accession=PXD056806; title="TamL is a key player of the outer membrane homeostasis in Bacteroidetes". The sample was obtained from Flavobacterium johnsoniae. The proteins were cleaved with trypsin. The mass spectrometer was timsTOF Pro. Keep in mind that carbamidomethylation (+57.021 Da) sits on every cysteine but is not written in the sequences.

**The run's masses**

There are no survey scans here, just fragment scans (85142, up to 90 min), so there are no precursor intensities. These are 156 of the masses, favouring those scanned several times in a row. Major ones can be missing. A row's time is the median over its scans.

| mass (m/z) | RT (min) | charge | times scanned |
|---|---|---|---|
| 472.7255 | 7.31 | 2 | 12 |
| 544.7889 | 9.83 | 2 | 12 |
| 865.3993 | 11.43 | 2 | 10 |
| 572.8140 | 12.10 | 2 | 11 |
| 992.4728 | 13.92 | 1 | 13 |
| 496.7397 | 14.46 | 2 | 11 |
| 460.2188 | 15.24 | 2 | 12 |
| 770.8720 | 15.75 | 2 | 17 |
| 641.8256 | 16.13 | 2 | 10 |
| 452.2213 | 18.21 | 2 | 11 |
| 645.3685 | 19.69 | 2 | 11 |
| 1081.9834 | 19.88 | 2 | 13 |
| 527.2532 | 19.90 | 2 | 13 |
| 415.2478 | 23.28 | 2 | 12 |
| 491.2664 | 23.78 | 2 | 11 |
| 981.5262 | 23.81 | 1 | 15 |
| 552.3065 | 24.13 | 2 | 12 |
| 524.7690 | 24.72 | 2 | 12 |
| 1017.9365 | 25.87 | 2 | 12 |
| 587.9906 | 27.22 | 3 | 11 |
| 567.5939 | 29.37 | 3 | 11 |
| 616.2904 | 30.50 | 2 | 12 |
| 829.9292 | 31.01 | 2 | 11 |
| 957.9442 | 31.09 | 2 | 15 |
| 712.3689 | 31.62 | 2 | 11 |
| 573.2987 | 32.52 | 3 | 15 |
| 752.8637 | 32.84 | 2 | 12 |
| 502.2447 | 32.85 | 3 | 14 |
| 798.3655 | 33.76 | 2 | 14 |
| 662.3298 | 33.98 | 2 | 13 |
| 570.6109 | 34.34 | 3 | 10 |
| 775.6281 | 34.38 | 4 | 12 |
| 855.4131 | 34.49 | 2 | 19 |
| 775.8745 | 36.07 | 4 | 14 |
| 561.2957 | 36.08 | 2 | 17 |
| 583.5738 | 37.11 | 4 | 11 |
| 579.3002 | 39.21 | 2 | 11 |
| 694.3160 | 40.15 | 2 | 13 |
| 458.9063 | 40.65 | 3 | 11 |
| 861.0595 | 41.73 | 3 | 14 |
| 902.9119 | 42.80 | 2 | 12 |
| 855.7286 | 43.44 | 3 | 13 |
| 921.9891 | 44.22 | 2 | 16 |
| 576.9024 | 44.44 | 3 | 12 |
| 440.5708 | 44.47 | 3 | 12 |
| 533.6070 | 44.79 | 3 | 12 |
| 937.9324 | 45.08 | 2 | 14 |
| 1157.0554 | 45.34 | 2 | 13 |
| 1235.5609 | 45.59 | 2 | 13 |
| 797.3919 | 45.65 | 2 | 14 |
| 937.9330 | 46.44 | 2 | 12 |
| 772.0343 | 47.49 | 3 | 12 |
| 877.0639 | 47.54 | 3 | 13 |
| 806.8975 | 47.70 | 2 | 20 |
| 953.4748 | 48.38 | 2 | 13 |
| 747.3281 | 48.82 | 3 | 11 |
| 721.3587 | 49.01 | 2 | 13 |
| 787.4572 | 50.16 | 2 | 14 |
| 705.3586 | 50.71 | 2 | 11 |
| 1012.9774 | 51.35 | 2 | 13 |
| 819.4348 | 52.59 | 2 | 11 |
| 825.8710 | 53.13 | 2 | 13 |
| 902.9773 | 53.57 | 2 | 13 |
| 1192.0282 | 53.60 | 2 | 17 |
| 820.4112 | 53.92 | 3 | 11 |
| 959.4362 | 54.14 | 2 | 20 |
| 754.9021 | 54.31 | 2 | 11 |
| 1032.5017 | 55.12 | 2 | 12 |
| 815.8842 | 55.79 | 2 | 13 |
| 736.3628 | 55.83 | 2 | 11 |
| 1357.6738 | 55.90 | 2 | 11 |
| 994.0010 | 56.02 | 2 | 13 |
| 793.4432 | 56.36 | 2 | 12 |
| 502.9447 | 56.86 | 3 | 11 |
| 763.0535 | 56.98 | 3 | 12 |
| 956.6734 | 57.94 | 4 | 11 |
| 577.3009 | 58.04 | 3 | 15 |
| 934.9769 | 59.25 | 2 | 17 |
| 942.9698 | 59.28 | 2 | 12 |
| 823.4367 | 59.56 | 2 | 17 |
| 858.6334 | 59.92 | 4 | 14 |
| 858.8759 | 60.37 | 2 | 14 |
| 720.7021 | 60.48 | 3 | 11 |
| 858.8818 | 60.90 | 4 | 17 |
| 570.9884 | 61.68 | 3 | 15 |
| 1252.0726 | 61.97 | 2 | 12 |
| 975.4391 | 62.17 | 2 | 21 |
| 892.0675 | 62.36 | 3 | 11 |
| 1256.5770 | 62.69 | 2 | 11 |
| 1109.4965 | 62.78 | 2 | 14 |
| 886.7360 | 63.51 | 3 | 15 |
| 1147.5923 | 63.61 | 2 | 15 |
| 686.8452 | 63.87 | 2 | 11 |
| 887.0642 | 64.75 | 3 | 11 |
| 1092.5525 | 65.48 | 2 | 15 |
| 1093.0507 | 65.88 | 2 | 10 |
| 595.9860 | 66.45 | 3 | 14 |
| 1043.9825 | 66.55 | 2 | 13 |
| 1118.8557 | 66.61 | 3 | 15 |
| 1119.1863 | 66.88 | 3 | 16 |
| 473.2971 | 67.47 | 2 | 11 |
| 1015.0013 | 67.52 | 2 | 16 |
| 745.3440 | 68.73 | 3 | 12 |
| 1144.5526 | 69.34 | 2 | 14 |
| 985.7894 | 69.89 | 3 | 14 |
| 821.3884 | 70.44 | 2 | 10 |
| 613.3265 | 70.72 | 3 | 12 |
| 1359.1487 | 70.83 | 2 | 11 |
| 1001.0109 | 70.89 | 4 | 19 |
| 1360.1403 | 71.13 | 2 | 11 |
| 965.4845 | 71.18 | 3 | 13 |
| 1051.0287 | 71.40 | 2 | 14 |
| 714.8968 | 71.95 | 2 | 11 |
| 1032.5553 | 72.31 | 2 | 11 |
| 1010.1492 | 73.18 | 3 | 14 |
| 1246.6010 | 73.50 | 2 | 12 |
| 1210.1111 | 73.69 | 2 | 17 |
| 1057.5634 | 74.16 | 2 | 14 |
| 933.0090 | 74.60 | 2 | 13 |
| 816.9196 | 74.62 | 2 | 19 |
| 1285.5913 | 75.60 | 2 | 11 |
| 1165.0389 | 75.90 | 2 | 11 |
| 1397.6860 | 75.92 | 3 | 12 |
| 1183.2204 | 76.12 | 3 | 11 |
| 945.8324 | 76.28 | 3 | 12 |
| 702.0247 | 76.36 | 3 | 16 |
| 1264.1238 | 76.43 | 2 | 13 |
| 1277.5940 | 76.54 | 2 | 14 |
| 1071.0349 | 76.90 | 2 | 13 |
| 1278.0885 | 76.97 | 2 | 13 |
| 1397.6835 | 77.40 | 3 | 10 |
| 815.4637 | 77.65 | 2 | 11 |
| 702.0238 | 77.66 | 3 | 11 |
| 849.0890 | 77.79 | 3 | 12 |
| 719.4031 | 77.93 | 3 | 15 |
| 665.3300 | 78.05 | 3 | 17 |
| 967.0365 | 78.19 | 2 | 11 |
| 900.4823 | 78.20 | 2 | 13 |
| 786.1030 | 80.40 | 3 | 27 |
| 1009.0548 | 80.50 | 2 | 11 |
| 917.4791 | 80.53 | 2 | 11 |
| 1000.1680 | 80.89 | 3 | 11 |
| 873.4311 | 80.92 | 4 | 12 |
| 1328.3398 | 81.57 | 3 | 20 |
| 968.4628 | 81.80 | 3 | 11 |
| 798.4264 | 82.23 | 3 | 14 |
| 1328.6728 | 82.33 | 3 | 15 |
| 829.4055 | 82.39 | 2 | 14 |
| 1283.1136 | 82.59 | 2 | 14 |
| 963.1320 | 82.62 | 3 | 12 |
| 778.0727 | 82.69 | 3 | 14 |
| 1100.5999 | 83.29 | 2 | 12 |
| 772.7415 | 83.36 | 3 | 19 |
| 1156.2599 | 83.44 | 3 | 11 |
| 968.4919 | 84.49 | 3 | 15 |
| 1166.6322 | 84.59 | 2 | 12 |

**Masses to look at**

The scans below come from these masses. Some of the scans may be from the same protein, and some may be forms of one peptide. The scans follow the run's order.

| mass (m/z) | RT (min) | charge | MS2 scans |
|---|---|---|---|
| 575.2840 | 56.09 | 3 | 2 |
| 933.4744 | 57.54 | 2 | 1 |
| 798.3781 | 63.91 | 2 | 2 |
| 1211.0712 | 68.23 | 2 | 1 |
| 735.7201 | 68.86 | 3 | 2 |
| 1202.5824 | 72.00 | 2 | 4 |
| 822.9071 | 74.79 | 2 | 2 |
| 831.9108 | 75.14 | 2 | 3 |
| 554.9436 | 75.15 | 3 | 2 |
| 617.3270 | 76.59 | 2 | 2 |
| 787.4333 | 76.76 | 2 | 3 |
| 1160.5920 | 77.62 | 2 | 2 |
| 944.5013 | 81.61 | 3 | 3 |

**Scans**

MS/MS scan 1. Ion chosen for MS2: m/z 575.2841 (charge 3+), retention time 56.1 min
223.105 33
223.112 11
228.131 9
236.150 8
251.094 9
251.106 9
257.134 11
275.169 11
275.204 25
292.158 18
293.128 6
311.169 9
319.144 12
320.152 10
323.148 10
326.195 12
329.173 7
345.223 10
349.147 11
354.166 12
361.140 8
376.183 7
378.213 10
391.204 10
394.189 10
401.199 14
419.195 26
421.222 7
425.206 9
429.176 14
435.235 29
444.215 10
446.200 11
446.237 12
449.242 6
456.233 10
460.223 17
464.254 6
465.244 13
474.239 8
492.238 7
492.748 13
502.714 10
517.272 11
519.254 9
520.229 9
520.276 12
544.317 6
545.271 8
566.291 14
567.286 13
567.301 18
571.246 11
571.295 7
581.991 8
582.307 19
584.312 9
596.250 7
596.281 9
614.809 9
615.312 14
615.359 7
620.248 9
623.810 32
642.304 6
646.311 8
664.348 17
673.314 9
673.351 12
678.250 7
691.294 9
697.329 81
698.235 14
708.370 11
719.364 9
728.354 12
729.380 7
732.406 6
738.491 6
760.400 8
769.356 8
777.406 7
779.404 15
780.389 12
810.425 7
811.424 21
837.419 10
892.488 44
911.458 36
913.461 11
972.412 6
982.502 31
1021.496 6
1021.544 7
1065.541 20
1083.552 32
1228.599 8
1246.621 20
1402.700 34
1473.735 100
Sequences that fit: {"SYAGVYTATIDFCKK": 0.99}
Peak identities:
275.204 y2
435.235 y3
582.307 y4
697.329 y5
810.425 y6
911.458 y7
456.233 y7²⁺
982.502 y8
1083.552 y9
1246.621 y10
623.810 y10²⁺
673.351 y11²⁺
1402.700 y12
1473.735 y13
251.106 b2
1065.541 y9-H2O
1228.599 y10-H2O
614.809 y10-H2O²⁺
664.348 y11-H2O²⁺
460.223 b5-H2O
223.105 a2
376.183 internal-IDF

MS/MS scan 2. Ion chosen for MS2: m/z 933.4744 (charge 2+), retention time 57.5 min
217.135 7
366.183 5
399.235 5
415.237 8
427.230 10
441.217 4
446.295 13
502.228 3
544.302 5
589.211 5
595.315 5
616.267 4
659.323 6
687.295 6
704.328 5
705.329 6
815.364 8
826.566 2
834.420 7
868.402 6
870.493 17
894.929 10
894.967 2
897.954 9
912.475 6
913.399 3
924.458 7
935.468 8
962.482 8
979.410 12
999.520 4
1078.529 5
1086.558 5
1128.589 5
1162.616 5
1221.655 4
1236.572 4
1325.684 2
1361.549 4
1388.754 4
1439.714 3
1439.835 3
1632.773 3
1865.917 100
Sequences that fit: {"AQNIGGYYQ[Deamidated]PTPELVSK": 0.98}
Peak identities:
446.295 y4
870.493 y8
999.520 y9
1162.616 y10
1325.684 y11
1439.714 y13
897.954 y16²⁺
427.230 b4
704.328 b7
1632.773 b15
979.410 b9-NH3
399.235 a4
924.458 precursor-H2O²⁺
1865.917 precursor

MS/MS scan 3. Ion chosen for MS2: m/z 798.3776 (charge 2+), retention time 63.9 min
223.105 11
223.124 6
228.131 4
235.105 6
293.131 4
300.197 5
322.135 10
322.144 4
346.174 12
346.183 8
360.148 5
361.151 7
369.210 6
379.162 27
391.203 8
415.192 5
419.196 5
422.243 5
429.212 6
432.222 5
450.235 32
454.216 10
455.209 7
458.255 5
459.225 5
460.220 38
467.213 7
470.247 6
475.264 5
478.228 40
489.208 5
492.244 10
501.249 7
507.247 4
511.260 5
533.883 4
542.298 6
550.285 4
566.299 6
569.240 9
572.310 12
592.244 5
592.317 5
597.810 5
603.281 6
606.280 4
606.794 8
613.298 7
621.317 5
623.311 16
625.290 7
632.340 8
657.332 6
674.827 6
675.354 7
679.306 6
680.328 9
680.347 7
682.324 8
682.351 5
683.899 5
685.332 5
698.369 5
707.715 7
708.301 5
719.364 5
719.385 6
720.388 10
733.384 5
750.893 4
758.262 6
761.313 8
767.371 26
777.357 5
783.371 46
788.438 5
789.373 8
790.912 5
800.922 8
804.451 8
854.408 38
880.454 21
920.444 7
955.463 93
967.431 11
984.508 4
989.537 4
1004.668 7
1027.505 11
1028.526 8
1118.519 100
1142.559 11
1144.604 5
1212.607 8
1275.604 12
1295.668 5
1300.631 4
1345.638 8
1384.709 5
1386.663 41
Against scan 1, this peptide measures about 128.09 Da lighter. Moved by the same mass: that scan's y4 to 454.216 (y3 here), y5 to 569.240 (y4 here), y6 to 682.324 (y5 here), y7 to 783.371 (y6 here), y8 to 854.408 (y7 here).
Sequences that fit: {"SYAGVYTATIDFCK": 0.99}
Peak identities:
454.216 y3
569.240 y4
682.324 y5
783.371 y6
854.408 y7
955.463 y8
1118.519 y9
1345.638 y12
322.144 b3
379.162 b4
478.228 b5
1027.505 b10
1142.559 b11
419.196 y7-NH3²⁺
361.151 b4-H2O
460.220 b5-H2O
223.105 a2
450.235 a5
789.373 precursor-H2O²⁺

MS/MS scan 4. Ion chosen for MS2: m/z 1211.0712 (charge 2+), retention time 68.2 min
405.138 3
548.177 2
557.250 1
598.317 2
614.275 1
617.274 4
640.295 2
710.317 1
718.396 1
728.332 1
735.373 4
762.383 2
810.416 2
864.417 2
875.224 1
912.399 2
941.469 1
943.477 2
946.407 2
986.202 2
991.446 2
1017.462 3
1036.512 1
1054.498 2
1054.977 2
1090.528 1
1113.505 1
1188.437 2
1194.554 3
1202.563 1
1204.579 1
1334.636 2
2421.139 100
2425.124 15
Sequences that fit: {"VVDQN[Deamidated]GNVLM[Oxidation]EQNVEANDIFR": 0.80, "VVDQ[Deamidated]NGNVLM[Oxidation]EQNVEANDIFR": 0.10}
Too few site-determining ions to place the modification firmly.
Peak identities under the best match:
735.373 y6
864.417 y7
1334.636 y11
1054.498 y18²⁺
557.250 b5
614.275 b6
728.332 b7
710.317 b7-H2O
1202.563 precursor-NH3²⁺
2421.139 precursor

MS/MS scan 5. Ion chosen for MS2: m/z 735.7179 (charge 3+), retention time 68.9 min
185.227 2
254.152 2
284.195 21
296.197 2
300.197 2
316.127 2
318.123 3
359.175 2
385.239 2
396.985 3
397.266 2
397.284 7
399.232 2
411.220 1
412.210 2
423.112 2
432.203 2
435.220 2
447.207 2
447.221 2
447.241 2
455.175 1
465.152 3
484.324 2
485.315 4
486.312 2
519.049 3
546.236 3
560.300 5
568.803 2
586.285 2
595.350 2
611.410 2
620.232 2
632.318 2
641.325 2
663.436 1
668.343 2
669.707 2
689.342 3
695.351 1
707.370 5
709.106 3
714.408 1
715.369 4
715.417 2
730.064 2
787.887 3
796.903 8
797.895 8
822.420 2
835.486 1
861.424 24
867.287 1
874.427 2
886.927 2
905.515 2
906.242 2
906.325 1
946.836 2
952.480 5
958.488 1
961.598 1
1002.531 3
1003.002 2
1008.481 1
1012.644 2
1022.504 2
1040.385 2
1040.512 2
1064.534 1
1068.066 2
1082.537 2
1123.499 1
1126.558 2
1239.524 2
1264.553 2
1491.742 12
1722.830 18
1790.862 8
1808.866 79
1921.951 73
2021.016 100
Sequences that fit: {"AIVLSETLDQANDKFLANDK": 0.99}
Peak identities:
447.221 y4
560.300 y5
707.370 y6
1064.534 y9
632.318 y11²⁺
1491.742 y13
796.903 y14²⁺
861.424 y15²⁺
1808.866 y16
1921.951 y17
641.325 y17³⁺
2021.016 y18
284.195 b3
397.284 b4
714.408 b7
787.887 y14-H2O²⁺
1790.862 y16-H2O
952.480 y17-H2O²⁺
595.350 b6-H2O

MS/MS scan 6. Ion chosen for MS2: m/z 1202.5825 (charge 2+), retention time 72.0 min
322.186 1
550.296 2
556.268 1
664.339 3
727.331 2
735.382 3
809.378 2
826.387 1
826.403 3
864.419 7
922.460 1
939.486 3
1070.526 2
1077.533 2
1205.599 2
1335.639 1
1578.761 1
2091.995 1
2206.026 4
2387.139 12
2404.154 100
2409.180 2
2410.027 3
Sequences that fit: {"VVDQNGNVLMEQNVEANDIFR": 0.99}
Peak identities:
322.186 y2
550.296 y4
664.339 y5
735.382 y6
864.419 y7
1077.533 y9
1205.599 y10
1578.761 y13
2206.026 y19
556.268 b5
727.331 b7
826.403 b8
939.486 b9
1070.526 b10
809.378 b8-NH3
922.460 b9-NH3
2404.154 precursor

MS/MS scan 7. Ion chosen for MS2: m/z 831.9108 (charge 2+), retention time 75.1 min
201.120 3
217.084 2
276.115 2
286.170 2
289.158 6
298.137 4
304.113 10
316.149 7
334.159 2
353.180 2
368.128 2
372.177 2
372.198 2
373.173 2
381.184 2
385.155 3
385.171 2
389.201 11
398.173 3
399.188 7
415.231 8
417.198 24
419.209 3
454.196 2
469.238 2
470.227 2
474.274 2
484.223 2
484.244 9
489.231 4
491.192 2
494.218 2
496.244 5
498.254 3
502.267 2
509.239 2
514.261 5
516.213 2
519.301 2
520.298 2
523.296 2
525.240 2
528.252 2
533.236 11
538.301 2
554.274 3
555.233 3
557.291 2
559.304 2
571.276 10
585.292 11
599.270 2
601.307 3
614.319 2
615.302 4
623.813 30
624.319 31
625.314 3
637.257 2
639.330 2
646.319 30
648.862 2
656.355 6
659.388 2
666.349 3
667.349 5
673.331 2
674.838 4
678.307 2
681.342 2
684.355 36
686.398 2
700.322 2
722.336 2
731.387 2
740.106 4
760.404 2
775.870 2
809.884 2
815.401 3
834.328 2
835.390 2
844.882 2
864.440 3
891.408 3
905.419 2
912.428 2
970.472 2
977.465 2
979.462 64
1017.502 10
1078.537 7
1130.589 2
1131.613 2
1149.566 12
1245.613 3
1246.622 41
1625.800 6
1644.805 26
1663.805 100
Sequences that fit: {"LSDTPAVFWLDENR": 0.99}
Peak identities:
289.158 y2
533.236 y4
646.319 y5
979.462 y7
1078.537 y8
1149.566 y9
1246.622 y10
623.813 y10²⁺
201.120 b2
316.149 b3
417.198 b4
585.292 b6
684.355 b7
1017.502 b9
1130.589 b10
1245.613 b11
516.213 y4-NH3
615.302 y10-NH3²⁺
298.137 b3-H2O
399.188 b4-H2O
496.244 b5-H2O
666.349 b7-H2O
389.201 a4
557.291 a6
304.113 internal-SDT
385.171 internal-DTPA
415.231 internal-PAVF
624.319 y10²⁺ 13C

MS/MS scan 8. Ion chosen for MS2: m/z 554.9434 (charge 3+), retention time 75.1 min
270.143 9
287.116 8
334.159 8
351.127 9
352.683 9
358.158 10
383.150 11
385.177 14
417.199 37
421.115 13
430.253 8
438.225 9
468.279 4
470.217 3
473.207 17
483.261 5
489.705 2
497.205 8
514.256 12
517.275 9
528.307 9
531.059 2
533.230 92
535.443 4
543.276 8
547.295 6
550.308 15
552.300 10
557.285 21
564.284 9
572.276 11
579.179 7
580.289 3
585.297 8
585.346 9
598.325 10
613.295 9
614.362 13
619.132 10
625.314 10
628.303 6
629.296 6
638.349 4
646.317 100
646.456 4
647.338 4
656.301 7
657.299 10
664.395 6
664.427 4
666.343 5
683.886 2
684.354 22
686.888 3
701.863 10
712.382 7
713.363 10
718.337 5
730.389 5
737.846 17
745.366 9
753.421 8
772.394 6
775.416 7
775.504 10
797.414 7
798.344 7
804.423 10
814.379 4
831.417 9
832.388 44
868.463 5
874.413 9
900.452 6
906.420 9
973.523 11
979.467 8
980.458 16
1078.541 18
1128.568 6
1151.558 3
The same neutral mass as scan 7, in a different charge state and at about the same time. Recurring here: that scan's b4, b6, b7, y4, y5, y7 and y8.
Sequences that fit: {"LSDTPAVFWLDENR": 0.99}
Peak identities:
533.230 y4
646.317 y5
832.388 y6
979.467 y7
1078.541 y8
417.199 b4
514.256 b5
585.297 b6
684.354 b7
831.417 b8
628.303 y5-H2O
629.296 y5-NH3
814.379 y6-H2O
666.343 b7-H2O
270.143 internal-TPA

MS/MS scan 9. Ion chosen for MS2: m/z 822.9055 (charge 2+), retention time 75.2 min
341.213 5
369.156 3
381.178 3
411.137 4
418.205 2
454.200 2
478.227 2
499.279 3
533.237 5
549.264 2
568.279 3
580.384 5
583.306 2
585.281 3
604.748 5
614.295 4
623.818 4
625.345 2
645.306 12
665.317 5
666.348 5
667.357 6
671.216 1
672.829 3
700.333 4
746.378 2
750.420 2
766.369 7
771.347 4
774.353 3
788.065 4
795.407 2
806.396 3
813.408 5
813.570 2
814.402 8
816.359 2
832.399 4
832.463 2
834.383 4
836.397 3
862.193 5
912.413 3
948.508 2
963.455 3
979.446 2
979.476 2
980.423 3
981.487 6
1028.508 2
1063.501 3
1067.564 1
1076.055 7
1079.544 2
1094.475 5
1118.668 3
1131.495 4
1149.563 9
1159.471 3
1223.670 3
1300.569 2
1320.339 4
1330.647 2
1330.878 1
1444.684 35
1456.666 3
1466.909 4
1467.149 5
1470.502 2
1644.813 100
Compared with scan 7, the neutral mass is about 18.01 Da lighter. Recurring here: that scan's y4, y7, y9 and y10²⁺. Moved by the same mass: that scan's b7 to 666.348.
Sequences that fit: {"LSD[Dehydrated]TPAVFWLDENR": 0.50, "LSDT[Dehydrated]PAVFWLDENR": 0.30, "LS[Dehydrated]DTPAVFWLDENR": 0.05}
Too few site-determining ions to place the modification firmly.
Peak identities under the best match:
418.205 y3
533.237 y4
832.399 y6
979.476 y7
1149.563 y9
623.818 y10²⁺
1444.684 y12
766.369 y13²⁺
666.348 b7
813.408 b8
1330.647 y11-NH3
381.178 b4-H2O
478.227 b5-H2O
549.264 b6-H2O
795.407 b8-H2O
981.487 b9-H2O
814.402 precursor-NH3²⁺
1644.813 precursor

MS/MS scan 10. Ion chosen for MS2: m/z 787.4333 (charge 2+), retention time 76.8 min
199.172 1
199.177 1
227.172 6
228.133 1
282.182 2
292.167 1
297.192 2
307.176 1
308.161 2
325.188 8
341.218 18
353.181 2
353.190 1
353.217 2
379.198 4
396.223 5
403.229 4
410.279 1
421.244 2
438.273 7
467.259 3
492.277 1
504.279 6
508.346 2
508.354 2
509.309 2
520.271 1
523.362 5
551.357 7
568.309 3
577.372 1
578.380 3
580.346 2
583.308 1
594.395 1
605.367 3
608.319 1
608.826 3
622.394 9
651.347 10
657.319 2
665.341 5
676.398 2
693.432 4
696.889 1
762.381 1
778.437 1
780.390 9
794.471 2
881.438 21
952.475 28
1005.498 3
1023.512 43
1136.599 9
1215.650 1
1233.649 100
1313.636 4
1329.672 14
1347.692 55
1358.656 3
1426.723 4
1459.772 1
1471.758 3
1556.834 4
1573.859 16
Sequences that fit: {"ILNPIAATEFTLDR": 0.99}
Peak identities:
403.229 y3
504.279 y4
651.347 y5
780.390 y6
881.438 y7
952.475 y8
1023.512 y9
1136.599 y10
1233.649 y11
1347.692 y12
341.218 b3
438.273 b4
551.357 b5
622.394 b6
693.432 b7
794.471 b8
762.381 y6-H2O
1005.498 y9-H2O
1215.650 y11-H2O
608.319 y11-H2O²⁺
1329.672 y12-H2O
665.341 y12-H2O²⁺
421.244 b4-NH3
605.367 b6-NH3
676.398 b7-NH3
410.279 a4
523.362 a5
594.395 a6
1573.859 precursor
228.133 internal-LN
282.182 internal-PIA
325.188 internal-LNP
353.217 internal-PIAA
396.223 internal-NPIA
583.308 internal-PIAATE

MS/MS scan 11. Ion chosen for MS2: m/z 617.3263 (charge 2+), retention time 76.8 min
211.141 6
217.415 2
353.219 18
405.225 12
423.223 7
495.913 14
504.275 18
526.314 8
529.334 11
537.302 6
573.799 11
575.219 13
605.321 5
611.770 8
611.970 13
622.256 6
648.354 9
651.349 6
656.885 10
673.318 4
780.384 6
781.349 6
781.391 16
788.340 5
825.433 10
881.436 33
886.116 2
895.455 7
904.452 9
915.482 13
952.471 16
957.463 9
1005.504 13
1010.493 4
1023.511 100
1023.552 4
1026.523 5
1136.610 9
Against scan 10, this peptide measures about 340.21 Da lighter. Recurring here: that scan's y4, y5, y6, y7, y8, y9 and y10. Moved by the same mass: that scan's b5 to 211.141 (b2 here), b7 to 353.219 (b4 here).
Sequences that fit: {"PIAATEFTLDR": 0.99}
Peak identities:
504.275 y4
651.349 y5
780.384 y6
881.436 y7
952.471 y8
1023.511 y9
1136.610 y10
211.141 b2
353.219 b4
1005.504 y9-H2O

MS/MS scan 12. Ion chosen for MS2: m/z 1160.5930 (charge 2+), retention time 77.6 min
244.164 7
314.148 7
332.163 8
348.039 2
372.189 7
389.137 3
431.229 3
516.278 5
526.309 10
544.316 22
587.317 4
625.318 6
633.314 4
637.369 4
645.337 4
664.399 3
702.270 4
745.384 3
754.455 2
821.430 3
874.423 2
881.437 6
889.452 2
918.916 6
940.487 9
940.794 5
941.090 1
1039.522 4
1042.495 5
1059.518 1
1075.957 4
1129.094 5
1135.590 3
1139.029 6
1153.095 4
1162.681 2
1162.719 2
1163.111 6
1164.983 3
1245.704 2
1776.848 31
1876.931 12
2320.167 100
Sequences that fit: {"MLSIVPLM[Oxidation]NGGGLFETGAGGSAPK": 0.90}
Peak identities:
244.164 y2
516.278 y6
587.317 y7
745.384 y9
874.423 y10
1776.848 y19
332.163 b3
544.316 b5
754.455 b7
314.148 b3-H2O
526.309 b5-H2O
2320.167 precursor

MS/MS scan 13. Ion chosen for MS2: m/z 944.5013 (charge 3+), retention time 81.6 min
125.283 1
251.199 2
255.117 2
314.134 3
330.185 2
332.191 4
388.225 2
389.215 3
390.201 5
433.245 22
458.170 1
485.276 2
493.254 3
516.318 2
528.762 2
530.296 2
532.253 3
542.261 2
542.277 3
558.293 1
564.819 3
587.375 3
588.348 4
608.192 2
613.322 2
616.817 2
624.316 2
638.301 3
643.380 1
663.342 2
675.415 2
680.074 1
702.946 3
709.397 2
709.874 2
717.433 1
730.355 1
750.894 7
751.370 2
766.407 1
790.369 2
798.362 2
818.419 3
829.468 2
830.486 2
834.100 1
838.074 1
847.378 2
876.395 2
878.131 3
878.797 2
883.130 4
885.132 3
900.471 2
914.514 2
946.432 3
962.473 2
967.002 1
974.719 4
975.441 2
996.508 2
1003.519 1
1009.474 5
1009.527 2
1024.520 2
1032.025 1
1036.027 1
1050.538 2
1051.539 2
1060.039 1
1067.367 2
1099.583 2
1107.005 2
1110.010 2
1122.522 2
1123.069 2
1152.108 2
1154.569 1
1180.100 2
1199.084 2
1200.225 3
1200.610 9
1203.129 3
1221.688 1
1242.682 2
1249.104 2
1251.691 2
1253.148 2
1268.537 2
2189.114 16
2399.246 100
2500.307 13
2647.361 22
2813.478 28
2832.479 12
Sequences that fit: {"AIFTPIAAEFEANEAKIDAELIAAQGK": 0.90}
Peak identities:
829.468 y8
564.819 y11²⁺
2189.114 y21
2399.246 y23
834.100 y24³⁺
2647.361 y25
883.130 y25³⁺
332.191 b3
433.245 b4
530.296 b5
643.380 b6
914.514 b9
1123.069 b21²⁺
2500.307 b24
1050.538 y20-H2O²⁺
900.471 b17-NH3²⁺

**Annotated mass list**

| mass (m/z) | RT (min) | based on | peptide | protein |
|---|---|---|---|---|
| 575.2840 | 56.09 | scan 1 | SYAGVYTATIDFCKK | Isocitrate dehydrogenase [NADP] (A5FHV4) |
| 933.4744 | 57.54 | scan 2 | AQNIGGYYQ[Deamidated]PTPELVSK | Isocitrate dehydrogenase [NADP] (A5FHV4) |
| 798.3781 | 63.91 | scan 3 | SYAGVYTATIDFCK | Isocitrate dehydrogenase [NADP] (A5FHV4) |
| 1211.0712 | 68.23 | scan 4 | VVDQN[Deamidated]GNVLM[Oxidation]EQNVEANDIFR (site uncertain) | Isocitrate dehydrogenase [NADP] (A5FHV4) |
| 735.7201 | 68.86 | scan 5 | AIVLSETLDQANDKFLANDK | Isocitrate dehydrogenase [NADP] (A5FHV4) |
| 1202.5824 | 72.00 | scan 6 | VVDQNGNVLMEQNVEANDIFR | Isocitrate dehydrogenase [NADP] (A5FHV4) |
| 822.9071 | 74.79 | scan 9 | LSD[Dehydrated]TPAVFWLDENR (site uncertain) | Isocitrate dehydrogenase [NADP] (A5FHV4) |
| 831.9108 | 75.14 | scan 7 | LSDTPAVFWLDENR | Isocitrate dehydrogenase [NADP] (A5FHV4) |
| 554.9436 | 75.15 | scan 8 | LSDTPAVFWLDENR | Isocitrate dehydrogenase [NADP] (A5FHV4) |
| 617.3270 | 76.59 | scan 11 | PIAATEFTLDR | Isocitrate dehydrogenase [NADP] (A5FHV4) |
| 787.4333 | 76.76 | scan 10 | ILNPIAATEFTLDR | Isocitrate dehydrogenase [NADP] (A5FHV4) |
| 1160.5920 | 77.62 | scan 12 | MLSIVPLM[Oxidation]NGGGLFETGAGGSAPK | Isocitrate dehydrogenase [NADP] (A5FHV4) |
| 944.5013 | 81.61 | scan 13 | AIFTPIAAEFEANEAKIDAELIAAQGK | Isocitrate dehydrogenase [NADP] (A5FHV4) |

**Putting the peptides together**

- Scans 1, 2, 3, 4, 5, 6, 7, 8, 9, 10, 11, 12 and 13: 10 peptides of Isocitrate dehydrogenase [NADP] (Fjoh_2181, A5FHV4). These scans cover residues 380-394, 436-456, 478-491, 517-530, 564-587, 625-644 and 681-724 of its 740 residues.